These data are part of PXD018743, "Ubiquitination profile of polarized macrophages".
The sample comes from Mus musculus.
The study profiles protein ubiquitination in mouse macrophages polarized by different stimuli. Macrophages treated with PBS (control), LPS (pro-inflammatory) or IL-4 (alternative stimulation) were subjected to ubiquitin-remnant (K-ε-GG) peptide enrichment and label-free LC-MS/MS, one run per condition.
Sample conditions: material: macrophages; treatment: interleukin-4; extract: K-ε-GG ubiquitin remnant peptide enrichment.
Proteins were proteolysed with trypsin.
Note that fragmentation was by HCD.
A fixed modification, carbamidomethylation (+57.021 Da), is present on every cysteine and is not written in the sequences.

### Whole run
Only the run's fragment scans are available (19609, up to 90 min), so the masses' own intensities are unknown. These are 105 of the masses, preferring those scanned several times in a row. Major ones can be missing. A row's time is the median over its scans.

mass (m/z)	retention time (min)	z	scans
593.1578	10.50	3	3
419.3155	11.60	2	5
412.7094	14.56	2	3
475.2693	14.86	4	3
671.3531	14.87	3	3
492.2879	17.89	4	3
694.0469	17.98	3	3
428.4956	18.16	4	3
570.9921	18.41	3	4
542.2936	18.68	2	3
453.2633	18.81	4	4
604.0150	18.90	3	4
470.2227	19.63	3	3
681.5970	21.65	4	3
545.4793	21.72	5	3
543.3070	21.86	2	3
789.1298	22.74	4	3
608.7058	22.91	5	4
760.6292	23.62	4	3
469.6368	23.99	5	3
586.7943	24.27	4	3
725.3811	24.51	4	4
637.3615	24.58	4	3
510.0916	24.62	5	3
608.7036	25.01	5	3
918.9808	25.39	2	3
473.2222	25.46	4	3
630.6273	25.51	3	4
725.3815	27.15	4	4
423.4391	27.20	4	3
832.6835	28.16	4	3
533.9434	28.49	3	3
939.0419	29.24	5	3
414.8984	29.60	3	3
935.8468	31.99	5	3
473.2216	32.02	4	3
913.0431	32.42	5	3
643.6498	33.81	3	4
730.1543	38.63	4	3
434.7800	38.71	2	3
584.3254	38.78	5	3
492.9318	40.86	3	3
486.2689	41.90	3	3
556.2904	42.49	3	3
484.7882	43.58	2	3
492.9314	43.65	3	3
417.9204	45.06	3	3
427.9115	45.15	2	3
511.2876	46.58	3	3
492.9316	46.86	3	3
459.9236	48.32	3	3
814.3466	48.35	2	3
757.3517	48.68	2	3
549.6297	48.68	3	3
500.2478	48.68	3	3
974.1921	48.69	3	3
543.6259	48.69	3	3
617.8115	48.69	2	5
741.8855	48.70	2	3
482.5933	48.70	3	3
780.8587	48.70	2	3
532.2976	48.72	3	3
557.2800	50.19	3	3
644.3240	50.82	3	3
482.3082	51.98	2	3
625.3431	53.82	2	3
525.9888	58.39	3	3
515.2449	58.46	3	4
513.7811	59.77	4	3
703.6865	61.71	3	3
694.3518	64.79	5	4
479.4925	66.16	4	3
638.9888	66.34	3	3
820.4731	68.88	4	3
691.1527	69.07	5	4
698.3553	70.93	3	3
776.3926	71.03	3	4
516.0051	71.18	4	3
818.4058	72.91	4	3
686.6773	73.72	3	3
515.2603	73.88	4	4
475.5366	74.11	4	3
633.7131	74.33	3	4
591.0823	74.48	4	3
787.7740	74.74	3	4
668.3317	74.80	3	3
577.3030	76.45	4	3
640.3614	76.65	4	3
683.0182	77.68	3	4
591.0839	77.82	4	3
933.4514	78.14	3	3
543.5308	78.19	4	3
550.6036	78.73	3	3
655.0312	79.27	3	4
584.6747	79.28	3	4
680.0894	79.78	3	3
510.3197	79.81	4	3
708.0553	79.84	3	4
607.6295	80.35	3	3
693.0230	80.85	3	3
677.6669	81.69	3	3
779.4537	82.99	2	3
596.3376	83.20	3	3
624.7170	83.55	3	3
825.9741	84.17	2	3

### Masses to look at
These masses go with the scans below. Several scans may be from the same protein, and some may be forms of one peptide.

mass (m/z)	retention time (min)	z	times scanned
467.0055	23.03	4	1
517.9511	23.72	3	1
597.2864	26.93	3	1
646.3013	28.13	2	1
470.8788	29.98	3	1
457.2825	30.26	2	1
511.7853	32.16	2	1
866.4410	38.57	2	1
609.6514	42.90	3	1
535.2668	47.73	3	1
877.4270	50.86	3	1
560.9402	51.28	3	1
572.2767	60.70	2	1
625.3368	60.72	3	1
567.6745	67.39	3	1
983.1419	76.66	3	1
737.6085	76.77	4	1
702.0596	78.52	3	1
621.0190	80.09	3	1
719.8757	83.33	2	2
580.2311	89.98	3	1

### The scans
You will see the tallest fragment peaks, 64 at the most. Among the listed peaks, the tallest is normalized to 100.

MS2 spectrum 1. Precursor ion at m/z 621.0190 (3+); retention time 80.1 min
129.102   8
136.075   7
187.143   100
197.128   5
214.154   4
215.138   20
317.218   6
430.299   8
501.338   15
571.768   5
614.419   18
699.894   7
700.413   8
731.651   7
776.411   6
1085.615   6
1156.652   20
Top candidate: TIFTK[GG]AEDNLLALGLK - 0.99
From: GON-4-like protein (Gon4l, Q9DB00)
Annotated peaks:
y3 +GLK	317.218
y4 +L	430.299
y5 +A	501.338
y6 +L	614.419
y10	1085.615
y11 +A	1156.652
y12++ +K[GG]	699.894
b2 +TI	215.138
y1-H2O	129.102
b2-H2O	197.128
a2	187.143

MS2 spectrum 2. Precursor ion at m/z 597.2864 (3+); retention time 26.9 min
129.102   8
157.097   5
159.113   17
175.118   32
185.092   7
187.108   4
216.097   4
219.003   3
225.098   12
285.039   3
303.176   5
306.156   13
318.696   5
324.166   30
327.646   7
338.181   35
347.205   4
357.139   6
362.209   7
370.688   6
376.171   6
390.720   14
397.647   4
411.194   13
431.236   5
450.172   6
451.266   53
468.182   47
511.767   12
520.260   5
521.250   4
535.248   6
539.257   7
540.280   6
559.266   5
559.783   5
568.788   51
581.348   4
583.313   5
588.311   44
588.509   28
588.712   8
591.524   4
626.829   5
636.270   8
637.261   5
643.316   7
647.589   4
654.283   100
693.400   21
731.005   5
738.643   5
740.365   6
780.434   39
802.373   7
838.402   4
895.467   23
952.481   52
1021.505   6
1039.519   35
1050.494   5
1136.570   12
Top candidate: SVHSQDPSGDSK[GG]LYR - 0.99
From: Transcriptional regulator Kaiso (Zbtb33, Q8BN78)
Annotated peaks:
y1 +R	175.118
y2 +Y	338.181
y3 +L	451.266
y4 +K[GG]	693.400
y4++	347.205
y5 +S	780.434
y5++	390.720
y6 +D	895.467
y7 +G	952.481
y8 +S	1039.519
y8++	520.260
y9 +P	1136.570
y9++	568.788
y13++	802.373
y13+++	535.248
b2 +SV	187.108
b3 +H	324.166
b4 +S	411.194
b5 +Q	539.257
b6 +D	654.283
b6++	327.646
b7++ +P	376.171
y8-H2O	1021.505
y9-H2O++	559.783
b3-H2O	306.156
b5-H2O	521.250
b6-H2O	636.270
b6-NH3	637.261
a2	159.113
int. PS-CO	157.097
int. PS	185.092
int. SQ	216.097
int. HS	225.098
int. DPSG	357.139
int. HSQD	468.182

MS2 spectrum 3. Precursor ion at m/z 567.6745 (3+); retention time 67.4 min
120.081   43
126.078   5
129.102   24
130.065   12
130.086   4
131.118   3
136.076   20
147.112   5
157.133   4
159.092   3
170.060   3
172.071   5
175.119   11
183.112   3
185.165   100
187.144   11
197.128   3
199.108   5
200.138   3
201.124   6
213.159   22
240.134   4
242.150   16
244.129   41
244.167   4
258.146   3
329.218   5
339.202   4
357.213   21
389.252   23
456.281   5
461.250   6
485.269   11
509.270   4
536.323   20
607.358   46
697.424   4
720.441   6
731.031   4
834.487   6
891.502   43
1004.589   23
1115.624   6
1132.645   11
Top candidate: VISGVLQLGNIAFK[GG]K - 0.99
From: Myosin-9 (Myh9, Q8VDD5)
Annotated peaks:
y1 +K	147.112
y2 +K[GG]	389.252
y3 +F	536.323
y4 +A	607.358
y5 +I	720.441
y6 +N	834.487
y7 +G	891.502
y8 +L	1004.589
y9 +Q	1132.645
b2 +VI	213.159
b4 +SG	357.213
b5 +V	456.281
b7 +LQ	697.424
y1-H2O	129.102
y1-NH3	130.086
y9-NH3	1115.624
b4-H2O	339.202
a2	185.165
a4	329.218
int. GN	172.071
int. IS-H2O	183.112
int. IS	201.124
int. ISG-H2O	240.134
int. LQ	242.150
int. SGV	244.129
int. ISG	258.146
int. AFK[GG]	461.250
imm. F	120.081

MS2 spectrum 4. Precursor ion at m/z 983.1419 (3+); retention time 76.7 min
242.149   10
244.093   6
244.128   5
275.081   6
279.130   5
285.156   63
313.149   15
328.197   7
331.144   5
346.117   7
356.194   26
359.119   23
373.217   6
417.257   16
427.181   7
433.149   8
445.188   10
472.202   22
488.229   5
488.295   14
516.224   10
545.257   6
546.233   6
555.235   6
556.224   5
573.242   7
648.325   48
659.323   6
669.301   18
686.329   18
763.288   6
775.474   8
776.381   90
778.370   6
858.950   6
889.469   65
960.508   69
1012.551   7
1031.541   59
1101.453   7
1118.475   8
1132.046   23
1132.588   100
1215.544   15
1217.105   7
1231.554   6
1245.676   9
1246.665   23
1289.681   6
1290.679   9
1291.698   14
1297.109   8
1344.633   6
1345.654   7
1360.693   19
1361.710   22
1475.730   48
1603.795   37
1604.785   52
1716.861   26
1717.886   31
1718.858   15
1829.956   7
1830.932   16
Top candidate: AVNACGINCSALLQDDITAAIQCAK[GG]R - 0.99
From: Lysozyme C-2 (Lyz2, P08905)
Annotated peaks:
y2 +K[GG]R	417.257
y3 +A	488.295
y4 +C	648.325
y5 +Q	776.381
y6 +I	889.469
y7 +A	960.508
y8 +A	1031.541
y9 +T	1132.588
y10 +I	1245.676
y11 +D	1360.693
y12 +D	1475.730
y13 +Q	1603.795
y14 +L	1716.861
y14++	858.950
y15 +L	1829.956
b3 +AVN	285.156
b4 +A	356.194
b5 +C	516.224
b6 +G	573.242
b7 +I	686.329
b11	1118.475
b12 +L	1231.554
b13 +L	1344.633
b6-H2O	555.235
b6-NH3	556.224
b7-NH3	669.301
b11-NH3	1101.453
a4	328.197
a5	488.229
int. LQ	242.149
int. QD	244.093
int. TAA	244.128
int. NC	275.081
int. CGI	331.144
int. NAC	346.117
int. QDD	359.119
int. NCSA	433.149
int. VNAC	445.188
int. LQDD	472.202
y13 isotope	1604.785

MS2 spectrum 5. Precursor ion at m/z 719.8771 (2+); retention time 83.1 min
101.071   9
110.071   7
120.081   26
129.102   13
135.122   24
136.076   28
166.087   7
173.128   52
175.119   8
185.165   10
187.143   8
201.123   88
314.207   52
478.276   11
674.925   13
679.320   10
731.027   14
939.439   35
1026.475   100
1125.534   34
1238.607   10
Top candidate: SLLVSGWW[Dioxidation]GFVR - 0.65; or SLLVSGW[Dioxidation]WGFVR - 0.25
From: Delta(14)-sterol reductase LBR (Lbr, Q3U9G9)
Annotated peaks, assuming the first:
y1 +R	175.119
y4 +GFV	478.276
y7 +GWW[Dioxidation]	939.439
y8 +S	1026.475
y9 +V	1125.534
b2 +SL	201.123
b3 +L	314.207
y5-NH3	679.320
a2	173.128
imm. F	120.081

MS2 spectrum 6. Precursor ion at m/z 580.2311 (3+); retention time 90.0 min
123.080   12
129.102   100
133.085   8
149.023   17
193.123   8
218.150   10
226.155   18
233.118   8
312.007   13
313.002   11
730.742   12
Top candidate: KGAEEEEEEEDDDSK - 0.60
From: Dematin (Dmtn, Q3UEW2), if the peptide is right
Annotated peaks:
y1-H2O	129.102

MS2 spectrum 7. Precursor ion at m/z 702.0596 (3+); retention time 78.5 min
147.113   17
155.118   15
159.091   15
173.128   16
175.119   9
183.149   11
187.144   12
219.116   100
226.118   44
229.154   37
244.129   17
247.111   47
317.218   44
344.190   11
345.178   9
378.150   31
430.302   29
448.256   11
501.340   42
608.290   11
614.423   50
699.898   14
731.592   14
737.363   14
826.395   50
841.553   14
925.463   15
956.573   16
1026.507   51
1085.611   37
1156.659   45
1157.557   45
Against scan 1, this peptide measures about 243.12 Da heavier. Shared peaks include scan 1's y3, y4, y5, y6, y10, y11 and y12++.
Top candidate: DKTIFTK[GG]AEDNLLALGLK - 0.99
From: GON-4-like protein (Gon4l, Q9DB00)
Annotated peaks:
y1 +K	147.113
y3 +GL	317.218
y4 +L	430.302
y5 +A	501.340
y6 +L	614.423
y8 +NL	841.553
y9 +D	956.573
y10 +E	1085.611
y11 +A	1156.659
y12++ +K[GG]	699.898
b2 +DK	244.129
b3 +T	345.178
b2-H2O	226.118
b12-NH3++	737.363
int. TK[GG]	344.190

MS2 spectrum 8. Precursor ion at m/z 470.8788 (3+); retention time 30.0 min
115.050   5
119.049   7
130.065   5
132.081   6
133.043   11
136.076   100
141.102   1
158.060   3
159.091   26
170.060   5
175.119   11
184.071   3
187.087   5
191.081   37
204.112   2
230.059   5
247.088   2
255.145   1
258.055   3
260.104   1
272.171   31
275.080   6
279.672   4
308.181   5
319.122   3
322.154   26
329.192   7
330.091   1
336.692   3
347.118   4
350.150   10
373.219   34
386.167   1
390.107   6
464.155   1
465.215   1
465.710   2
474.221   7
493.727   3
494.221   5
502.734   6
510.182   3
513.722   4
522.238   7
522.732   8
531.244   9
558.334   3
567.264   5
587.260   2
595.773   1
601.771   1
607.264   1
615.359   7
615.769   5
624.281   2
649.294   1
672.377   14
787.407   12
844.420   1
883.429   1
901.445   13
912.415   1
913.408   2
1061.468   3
Top candidate: YWCNDGK[GG]TPR - 0.99
From: Lysozyme C-2 (Lyz2, P08905) (or a close relative)
Annotated peaks:
y1 +R	175.119
y2 +P	272.171
y3 +T	373.219
y4 +K[GG]	615.359
y4++	308.181
y5 +G	672.377
y5++	336.692
y6 +D	787.407
y7 +N	901.445
y8 +C	1061.468
y8++	531.244
y9++ +W	624.281
b2 +YW	350.150
b3 +C	510.182
y2-NH3	255.145
y7-H2O	883.429
y8-H2O++	522.238
y8-NH3++	522.732
y9-NH3++	615.769
a2	322.154
int. CN-CO	247.088
int. CN	275.080
int. WC-CO	319.122
int. WC	347.118
int. CND	390.107
imm. C(cam)	133.043
imm. Y	136.076
imm. W	159.091

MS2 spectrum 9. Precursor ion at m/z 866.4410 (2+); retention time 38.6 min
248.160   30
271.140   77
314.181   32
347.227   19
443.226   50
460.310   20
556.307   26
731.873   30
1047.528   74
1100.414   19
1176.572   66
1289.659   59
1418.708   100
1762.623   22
Top candidate: AK[GG]EIESEEQNLVTK - 0.99
From: Delta(14)-sterol reductase LBR (Lbr, Q3U9G9)
Annotated peaks:
y2 +TK	248.160
y3 +V	347.227
y4 +L	460.310
y9	1047.528
y10 +E	1176.572
y11 +I	1289.659
y12 +E	1418.708
b2 +AK[GG]	314.181
b3 +E	443.226
b4 +I	556.307

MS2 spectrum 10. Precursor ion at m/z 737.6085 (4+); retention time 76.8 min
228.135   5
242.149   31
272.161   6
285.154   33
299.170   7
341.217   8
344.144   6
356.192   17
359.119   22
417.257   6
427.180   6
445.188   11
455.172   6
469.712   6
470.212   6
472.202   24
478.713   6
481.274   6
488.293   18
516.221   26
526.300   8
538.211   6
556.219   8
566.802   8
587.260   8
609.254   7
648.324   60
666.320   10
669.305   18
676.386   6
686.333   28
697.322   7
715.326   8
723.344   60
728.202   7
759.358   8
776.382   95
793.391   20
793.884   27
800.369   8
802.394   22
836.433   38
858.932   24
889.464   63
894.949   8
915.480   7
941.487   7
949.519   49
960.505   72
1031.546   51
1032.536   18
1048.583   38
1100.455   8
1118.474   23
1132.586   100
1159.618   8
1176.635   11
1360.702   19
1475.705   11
The same neutral mass as scan 4, at another charge and at about the same time. Recurring here: that scan's y5, y6, y7, y8, y9, y11, y12 and y14++.
Top candidate: AVNACGINCSALLQDDITAAIQCAK[GG]R - 0.99
From: Lysozyme C-2 (Lyz2, P08905)
Annotated peaks:
y2 +K[GG]R	417.257
y3 +A	488.293
y4 +C	648.324
y5 +Q	776.382
y6 +I	889.464
y7 +A	960.505
y8 +A	1031.546
y9 +T	1132.586
y9++	566.802
y11 +DI	1360.702
y12 +D	1475.705
y13++ +Q	802.394
y14++ +L	858.932
y15++ +L	915.480
b3 +AVN	285.154
b4 +A	356.192
b5 +C	516.221
b7 +GI	686.333
b8 +N	800.369
b11 +CSA	1118.474
y5-NH3	759.358
y13-H2O++	793.391
y13-NH3++	793.884
b6-NH3	556.219
b7-NH3	669.305
b11-H2O	1100.455
int. IN	228.135
int. LQ	242.149
int. SAL	272.161
int. DDI	344.144
int. QDD	359.119
int. VNAC	445.188
int. LQDD	472.202
Probable co-eluting peptide: GQIQVILGPMFSGK [z=2] - b3 299.170, b5 526.300, y7 723.344, y8 836.433, y9 949.519, y10 1048.583

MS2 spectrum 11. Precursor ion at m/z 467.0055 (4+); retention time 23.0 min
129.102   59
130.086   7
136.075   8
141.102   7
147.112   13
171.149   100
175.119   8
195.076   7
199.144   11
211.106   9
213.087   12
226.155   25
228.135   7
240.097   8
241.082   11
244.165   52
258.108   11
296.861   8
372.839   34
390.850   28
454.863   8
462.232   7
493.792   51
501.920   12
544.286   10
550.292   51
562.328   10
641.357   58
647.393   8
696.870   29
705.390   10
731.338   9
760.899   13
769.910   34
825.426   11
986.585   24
Top candidate: VVQEQGTHPK[GG]FQKPK - 0.90; or VVQEQGTHPKFQK[GG]PK - 0.05
From: Myosin-9 (Myh9, Q8VDD5)
Annotated peaks, assuming the first:
y1 +K	147.112
y2 +P	244.165
y5 +FQK	647.393
y7 +PK[GG]	986.585
y7++	493.792
y8++ +H	562.328
y10++ +GT	641.357
y11++ +Q	705.390
y12++ +E	769.910
b2 +VV	199.144
y1-H2O	129.102
y1-NH3	130.086
y2-H2O	226.155
y11-NH3++	696.870
y12-H2O++	760.899
y13-NH3++	825.426
a2	171.149
int. VQ	228.135
int. QE-H2O	240.097
int. QE	258.108

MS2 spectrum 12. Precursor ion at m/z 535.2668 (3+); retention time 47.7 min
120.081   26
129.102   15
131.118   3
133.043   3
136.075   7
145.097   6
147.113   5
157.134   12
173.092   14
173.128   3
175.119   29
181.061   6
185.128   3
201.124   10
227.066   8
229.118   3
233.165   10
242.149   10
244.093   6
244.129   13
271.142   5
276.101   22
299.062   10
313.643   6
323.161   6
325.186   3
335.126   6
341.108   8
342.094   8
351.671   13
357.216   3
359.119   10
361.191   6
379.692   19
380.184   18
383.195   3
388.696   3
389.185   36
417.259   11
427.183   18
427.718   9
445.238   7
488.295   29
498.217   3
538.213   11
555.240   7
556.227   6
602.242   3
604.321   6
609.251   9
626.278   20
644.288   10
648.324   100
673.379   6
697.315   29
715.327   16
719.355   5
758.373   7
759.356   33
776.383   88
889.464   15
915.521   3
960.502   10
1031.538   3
Relative to scan 4, the neutral mass is about 1343.63 Da lighter. Shared peaks include scan 4's y2, y3, y4, y5, y6, y7 and y8.
Top candidate: QDDITAAIQCAK[GG]R - 0.99
From: Lysozyme C-2 (Lyz2, P08905) (or a close relative)
Annotated peaks:
y1 +R	175.119
y2 +K[GG]	417.259
y3 +A	488.295
y4 +C	648.324
y5 +Q	776.383
y5++	388.696
y6 +I	889.464
y6++	445.238
y7 +A	960.502
y8 +A	1031.538
b2 +QD	244.093
b3 +D	359.119
b6 +ITA	644.288
b7 +A	715.327
y5-NH3	759.356
y5-NH3++	380.184
b2-NH3	227.066
b3-H2O	341.108
b3-NH3	342.094
b5-H2O	555.240
b5-NH3	556.227
b6-H2O	626.278
b7-H2O	697.315
int. TA-CO	145.097
int. AI-CO	157.134
int. TA	173.092
int. AI	185.128
int. DI-CO	201.124
int. DI	229.118
int. IQ	242.149
int. TAA	244.129
int. ITAA	357.216
imm. C(cam)	133.043

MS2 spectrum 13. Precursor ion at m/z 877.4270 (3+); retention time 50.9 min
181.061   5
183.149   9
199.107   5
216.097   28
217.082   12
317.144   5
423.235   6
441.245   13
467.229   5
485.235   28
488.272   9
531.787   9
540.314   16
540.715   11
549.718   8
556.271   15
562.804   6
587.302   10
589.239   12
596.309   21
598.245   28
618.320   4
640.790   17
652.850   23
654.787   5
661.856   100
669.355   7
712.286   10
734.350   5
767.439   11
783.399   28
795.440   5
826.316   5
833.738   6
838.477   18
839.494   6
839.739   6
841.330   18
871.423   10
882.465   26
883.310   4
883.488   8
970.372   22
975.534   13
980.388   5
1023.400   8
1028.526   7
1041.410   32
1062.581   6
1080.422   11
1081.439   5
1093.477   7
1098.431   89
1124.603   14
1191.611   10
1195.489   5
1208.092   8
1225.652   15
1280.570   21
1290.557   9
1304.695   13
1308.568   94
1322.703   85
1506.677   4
Top candidate: SQTEEHEEAGPLPTK[GG]VNLAHSEI - 0.99
From: Transmembrane protein 59 (Tmem59, Q9QY73)
Annotated peaks:
y4	485.235
y5 +A	556.271
y6 +L	669.355
y7 +N	783.399
y8 +V	882.465
y9 +K[GG]	1124.603
y9++	562.804
y10 +T	1225.652
y11 +P	1322.703
y11++	661.856
y14++ +GPL	795.440
y18++	1028.526
y21++ +TEE	1208.092
b2 +SQ	216.097
b3 +T	317.144
b6 +EEH	712.286
b7 +E	841.330
b8 +E	970.372
b9 +A	1041.410
b10 +G	1098.431
b10++	549.718
b11 +P	1195.489
b11++	598.245
b12 +L	1308.568
b12++	654.787
b14 +PT	1506.677
y11-H2O	1304.695
y11-H2O++	652.850
b9-H2O	1023.400
b10-H2O	1080.422
b10-H2O++	540.715
b11-H2O++	589.239
b12-H2O	1290.557
a12	1280.570
precursor-H2O+++	871.423
int. PT	199.107
int. SE	217.082
int. PTK[GG]-H2O	423.235
int. PTK[GG]	441.245
int. PTK[GG]V	540.314
int. PTK[GG]VNL	767.439

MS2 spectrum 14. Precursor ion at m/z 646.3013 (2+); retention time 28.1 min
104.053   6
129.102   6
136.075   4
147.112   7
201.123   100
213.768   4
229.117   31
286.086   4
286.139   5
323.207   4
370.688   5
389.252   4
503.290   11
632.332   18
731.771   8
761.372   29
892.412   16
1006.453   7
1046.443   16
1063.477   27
Top candidate: DLGNMEENK[GG]K - 0.99
From: CD166 antigen (Alcam, Q61490)
Annotated peaks:
y1 +K	147.112
y2 +K[GG]	389.252
y3 +N	503.290
y4 +E	632.332
y5 +E	761.372
y6 +M	892.412
y7 +N	1006.453
y8 +G	1063.477
b2 +DL	229.117
b3 +G	286.139
y1-H2O	129.102
y8-NH3	1046.443
a2	201.123
imm. M	104.053

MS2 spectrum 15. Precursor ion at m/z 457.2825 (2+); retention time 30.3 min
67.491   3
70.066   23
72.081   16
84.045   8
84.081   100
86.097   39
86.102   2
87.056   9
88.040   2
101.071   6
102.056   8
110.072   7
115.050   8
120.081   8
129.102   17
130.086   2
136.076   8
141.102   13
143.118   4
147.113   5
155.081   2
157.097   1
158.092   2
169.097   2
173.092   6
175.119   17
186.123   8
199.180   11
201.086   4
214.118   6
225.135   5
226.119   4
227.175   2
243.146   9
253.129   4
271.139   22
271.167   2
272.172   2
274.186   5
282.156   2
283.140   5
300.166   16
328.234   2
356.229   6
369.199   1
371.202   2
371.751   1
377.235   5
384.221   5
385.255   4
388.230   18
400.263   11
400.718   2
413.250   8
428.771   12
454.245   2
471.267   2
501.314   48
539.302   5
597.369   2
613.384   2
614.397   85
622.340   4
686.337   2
Top candidate: GK[GG]ILNVR - 0.99
From: DNA topoisomerase 2-alpha (Top2a, Q01320) (or a close relative)
Annotated peaks:
y1 +R	175.119
y2 +V	274.186
y3 +N	388.230
y4 +L	501.314
y5 +I	614.397
y6++ +K[GG]	428.771
b2 +GK[GG]	300.166
b3 +I	413.250
y1-NH3	158.092
y3-NH3	371.202
y5-NH3	597.369
b2-H2O	282.156
b2-NH3	283.140
a2	272.172
a3	385.255
int. NV-CO	186.123
int. IL-CO	199.180
int. NV	214.118
int. IL	227.175
int. K[GG]I-CO	328.234
int. K[GG]I	356.229
imm. V	72.081
imm. L/I	86.097
imm. N	87.056

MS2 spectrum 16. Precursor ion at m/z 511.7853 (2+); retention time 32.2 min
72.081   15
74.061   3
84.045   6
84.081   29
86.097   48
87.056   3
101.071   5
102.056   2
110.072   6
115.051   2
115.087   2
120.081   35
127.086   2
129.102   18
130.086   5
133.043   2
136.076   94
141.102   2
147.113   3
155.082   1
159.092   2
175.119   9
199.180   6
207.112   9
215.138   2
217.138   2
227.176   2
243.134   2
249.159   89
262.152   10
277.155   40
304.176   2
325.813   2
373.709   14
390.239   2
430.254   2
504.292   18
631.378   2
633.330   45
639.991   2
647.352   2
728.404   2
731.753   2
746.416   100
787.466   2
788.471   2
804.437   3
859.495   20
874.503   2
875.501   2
Top candidate: YLLEK[GG]SR - 0.98
From: Myosin-9 (Myh9, Q8VDD5) (or a close relative)
Annotated peaks:
y1 +R	175.119
y2 +S	262.152
y3 +K[GG]	504.292
y4 +E	633.330
y5 +L	746.416
y5++	373.709
y6 +L	859.495
y6++	430.254
b2 +YL	277.155
b3 +L	390.239
y5-H2O	728.404
a2	249.159
int. LL-CO	199.180
int. LE-CO	215.138
int. LL	227.176
int. LE	243.134
imm. E-H2O	84.045
imm. L/I	86.097
imm. E	102.056
imm. Y	136.076

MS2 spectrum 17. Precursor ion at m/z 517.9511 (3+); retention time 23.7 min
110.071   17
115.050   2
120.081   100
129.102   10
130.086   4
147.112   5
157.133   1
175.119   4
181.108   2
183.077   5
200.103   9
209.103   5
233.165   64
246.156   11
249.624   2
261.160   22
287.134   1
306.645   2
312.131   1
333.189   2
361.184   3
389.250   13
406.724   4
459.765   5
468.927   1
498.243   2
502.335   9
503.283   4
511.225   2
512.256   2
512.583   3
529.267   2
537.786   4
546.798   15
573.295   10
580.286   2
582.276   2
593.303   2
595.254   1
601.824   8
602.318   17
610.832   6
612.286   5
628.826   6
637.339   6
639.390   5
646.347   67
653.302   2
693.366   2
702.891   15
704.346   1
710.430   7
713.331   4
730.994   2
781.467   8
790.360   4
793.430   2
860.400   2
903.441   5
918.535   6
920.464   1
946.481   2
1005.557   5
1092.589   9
Top candidate: FLAQSSHAAHLK[GG]K - 0.99
From: Leucine-rich repeat-containing protein 14 (Lrrc14, Q8VC16)
Annotated peaks:
y1 +K	147.112
y2 +K[GG]	389.250
y3 +L	502.335
y4 +H	639.390
y5 +A	710.430
y6 +A	781.467
y7++ +H	459.765
y8 +S	1005.557
y8++	503.283
y9 +S	1092.589
y9++	546.798
y10++ +Q	610.832
y11++ +A	646.347
y12++ +L	702.891
y12+++	468.927
b2 +FL	261.160
y1-H2O	129.102
y1-NH3	130.086
y10-H2O++	601.824
y10-NH3++	602.318
y11-H2O++	637.339
b11-H2O++	573.295
a2	233.165
int. HA-CO	181.108
int. AQ	200.103
int. HA	209.103
int. AQS	287.134
int. SSH	312.131
imm. H	110.071
imm. F	120.081

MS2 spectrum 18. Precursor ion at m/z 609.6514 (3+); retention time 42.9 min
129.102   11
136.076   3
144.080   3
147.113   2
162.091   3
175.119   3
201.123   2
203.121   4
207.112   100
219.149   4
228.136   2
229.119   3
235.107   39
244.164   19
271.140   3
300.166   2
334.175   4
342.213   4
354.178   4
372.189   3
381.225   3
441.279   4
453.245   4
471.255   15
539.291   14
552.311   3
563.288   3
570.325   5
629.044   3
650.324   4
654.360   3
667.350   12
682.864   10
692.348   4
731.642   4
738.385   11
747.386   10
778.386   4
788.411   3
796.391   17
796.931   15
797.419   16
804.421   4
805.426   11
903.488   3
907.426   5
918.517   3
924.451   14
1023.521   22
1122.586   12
Top candidate: SFVEK[GG]VVQEQGTHPK - 0.99
From: Myosin-9 (Myh9, Q8VDD5)
Annotated peaks:
y1 +K	147.113
y2 +P	244.164
y3 +H	381.225
y5 +GT	539.291
y6 +Q	667.350
y7 +E	796.391
y8 +Q	924.451
y9 +V	1023.521
y10 +V	1122.586
y11++ +K[GG]	682.864
y12++ +E	747.386
b2 +SF	235.107
b3 +V	334.175
b6 +EK[GG]V	804.421
b7 +V	903.488
y1-H2O	129.102
y6-NH3	650.324
y7-H2O	778.386
y8-NH3	907.426
y12-H2O++	738.385
y13-NH3++	788.411
a2	207.112
int. VE-CO	201.123
int. VQ	228.136
int. VE	229.119
int. K[GG]V	342.213
int. EK[GG]-H2O	354.178
int. EK[GG]	372.189
int. K[GG]VV	441.279
int. VEK[GG]-H2O	453.245
int. VEK[GG]	471.255
int. VEK[GG]V	570.325

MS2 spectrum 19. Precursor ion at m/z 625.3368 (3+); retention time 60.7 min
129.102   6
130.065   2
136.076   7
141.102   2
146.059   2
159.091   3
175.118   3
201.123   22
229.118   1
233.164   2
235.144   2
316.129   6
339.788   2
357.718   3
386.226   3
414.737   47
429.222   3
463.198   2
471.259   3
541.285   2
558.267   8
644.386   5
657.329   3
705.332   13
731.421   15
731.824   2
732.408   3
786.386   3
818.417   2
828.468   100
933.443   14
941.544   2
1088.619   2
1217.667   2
Top candidate: IQPYVMSNLPVTLWGR - 0.80
From: Protease (pro, Q9JIA5), if the peptide is right
Annotated peaks:
y1 +R	175.118
y6	731.421
y7 +P	828.468
y7++	414.737
y8 +L	941.544
b8	933.443
int. VT	201.123
imm. Y	136.076
imm. W	159.091

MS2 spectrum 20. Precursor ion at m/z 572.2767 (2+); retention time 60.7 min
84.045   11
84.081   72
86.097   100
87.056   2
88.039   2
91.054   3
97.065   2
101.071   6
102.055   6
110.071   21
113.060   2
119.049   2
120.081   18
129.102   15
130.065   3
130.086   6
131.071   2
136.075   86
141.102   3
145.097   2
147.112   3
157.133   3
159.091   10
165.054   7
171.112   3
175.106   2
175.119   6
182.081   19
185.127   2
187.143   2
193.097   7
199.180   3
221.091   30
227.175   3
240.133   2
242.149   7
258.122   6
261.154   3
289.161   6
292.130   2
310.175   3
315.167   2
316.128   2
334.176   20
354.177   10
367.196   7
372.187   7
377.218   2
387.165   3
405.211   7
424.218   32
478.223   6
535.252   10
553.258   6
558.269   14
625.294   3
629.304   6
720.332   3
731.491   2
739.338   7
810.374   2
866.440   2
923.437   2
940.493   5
Top candidate: YGLAWEK[GG]Y - 0.99
From: Delta(14)-sterol reductase LBR (Lbr, Q3U9G9)
Annotated peaks:
y1 +Y	182.081
y2 +K[GG]	424.218
y3 +E	553.258
y4 +W	739.338
y5 +A	810.374
b2 +YG	221.091
b3 +L	334.176
b4 +A	405.211
b6 +WE	720.332
y3-H2O	535.252
a2	193.097
a4	377.218
int. LA-CO	157.133
int. GL	171.112
int. LA	185.127
int. GLA	242.149
int. AW	258.122
int. WE	316.128
int. EK[GG]-H2O	354.177
int. EK[GG]	372.187
int. AWE	387.165
int. WEK[GG]	558.269
int. AWEK[GG]	629.304
imm. E-H2O	84.045
imm. L/I	86.097
imm. E	102.055
imm. Y	136.075
imm. W	159.091

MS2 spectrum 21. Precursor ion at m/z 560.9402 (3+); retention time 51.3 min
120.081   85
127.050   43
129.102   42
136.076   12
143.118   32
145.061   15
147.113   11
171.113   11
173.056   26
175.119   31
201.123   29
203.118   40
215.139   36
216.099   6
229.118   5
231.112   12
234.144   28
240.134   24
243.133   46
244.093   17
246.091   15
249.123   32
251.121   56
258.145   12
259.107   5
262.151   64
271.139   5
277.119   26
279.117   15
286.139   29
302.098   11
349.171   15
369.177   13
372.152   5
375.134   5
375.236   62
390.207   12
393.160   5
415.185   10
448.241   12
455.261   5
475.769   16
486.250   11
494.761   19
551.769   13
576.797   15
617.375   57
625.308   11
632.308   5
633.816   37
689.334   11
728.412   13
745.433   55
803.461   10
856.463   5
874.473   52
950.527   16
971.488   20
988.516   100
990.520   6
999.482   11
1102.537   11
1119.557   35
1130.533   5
Top candidate: GDLEFMNEQK[GG]LSR - 0.99
From: Transmembrane protein 59 (Tmem59, Q9QY73)
Annotated peaks:
y1 +R	175.119
y2 +S	262.151
y3 +L	375.236
y4 +K[GG]	617.375
y5 +Q	745.433
y6 +E	874.473
y7 +N	988.516
y7++	494.761
y8 +M	1119.557
y9++ +F	633.816
b2 +GD	173.056
b3 +L	286.139
b4 +E	415.185
y5-NH3	728.412
y6-H2O	856.463
y7-NH3	971.488
y7-NH3++	486.250
y8-NH3	1102.537
y8-NH3++	551.769
y9-NH3++	625.308
y10-H2O++	689.334
a2	145.061
a3	258.145
int. LS	201.123
int. LE-CO	215.139
int. NE-CO	216.099
int. DL	229.118
int. LE	243.133
int. NE	244.093
int. MN	246.091
int. EF-CO	249.123
int. FM-CO	251.121
int. EF-H2O	259.107
int. EF	277.119
int. FM	279.117
int. NEQ	372.152
int. MNE	375.134
int. FMN	393.160
imm. F	120.081

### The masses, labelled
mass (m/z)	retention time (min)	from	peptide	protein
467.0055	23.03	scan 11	VVQEQGTHPK[GG]FQKPK (site uncertain)	Myh9
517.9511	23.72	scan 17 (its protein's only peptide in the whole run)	FLAQSSHAAHLK[GG]K	Lrrc14 (rests on one peptide)
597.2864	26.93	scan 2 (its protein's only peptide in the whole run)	SVHSQDPSGDSK[GG]LYR	Zbtb33 (rests on one peptide)
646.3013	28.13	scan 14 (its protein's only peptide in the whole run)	DLGNMEENK[GG]K	Alcam (rests on one peptide)
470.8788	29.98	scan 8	YWCNDGK[GG]TPR	Lyz2 (or a close relative)
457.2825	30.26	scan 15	GK[GG]ILNVR	Top2a (or a close relative)
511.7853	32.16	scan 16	YLLEK[GG]SR	Myh9 (or a close relative)
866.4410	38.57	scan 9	AK[GG]EIESEEQNLVTK	Lbr
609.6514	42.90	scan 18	SFVEK[GG]VVQEQGTHPK	Myh9
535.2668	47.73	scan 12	QDDITAAIQCAK[GG]R	Lyz2 (or a close relative)
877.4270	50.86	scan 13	SQTEEHEEAGPLPTK[GG]VNLAHSEI	Tmem59
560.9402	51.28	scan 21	GDLEFMNEQK[GG]LSR	Tmem59
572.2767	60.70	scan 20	YGLAWEK[GG]Y	Lbr
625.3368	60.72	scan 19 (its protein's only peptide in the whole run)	IQPYVMSNLPVTLWGR (uncertain)	pro, if the peptide is right (rests on one peptide)
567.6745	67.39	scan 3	VISGVLQLGNIAFK[GG]K	Myh9
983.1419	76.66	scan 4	AVNACGINCSALLQDDITAAIQCAK[GG]R	Lyz2
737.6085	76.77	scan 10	AVNACGINCSALLQDDITAAIQCAK[GG]R	Lyz2
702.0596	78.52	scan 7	DKTIFTK[GG]AEDNLLALGLK	Gon4l
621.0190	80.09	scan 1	TIFTK[GG]AEDNLLALGLK	Gon4l
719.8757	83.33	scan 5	SLLVSGWW[Dioxidation]GFVR (site uncertain)	Lbr
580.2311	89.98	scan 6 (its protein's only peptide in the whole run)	KGAEEEEEEEDDDSK (uncertain)	Dmtn, if the peptide is right (rests on one peptide)

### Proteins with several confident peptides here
- Scans 1 and 7: 2 peptides of GON-4-like protein (Gon4l, Q9DB00). These scans cover residues 831-848 of its 2260 residues.
- Scans 3, 11, 16 and 18: 4 peptides of Myosin-9 (Myh9, Q8VDD5). These scans cover residues 257-263, 342-356 and 541-560 of its 1960 residues. 1 of the peptides could also come from a close relative.
- Scans 4, 8, 10 and 12: 3 peptides of Lysozyme C-2 (Lyz2, P08905). These scans cover residues 81-116 of its 148 residues. 2 of the peptides could also come from a close relative.
- Scans 5, 9 and 20: 3 peptides of Delta(14)-sterol reductase LBR (Lbr, Q3U9G9). These scans cover residues 187-200, 544-555 and 606-613 of its 626 residues.
- Scans 13 and 21: 2 peptides of Transmembrane protein 59 (Tmem59, Q9QY73). These scans cover residues 278-290 and 301-323 of its 323 residues.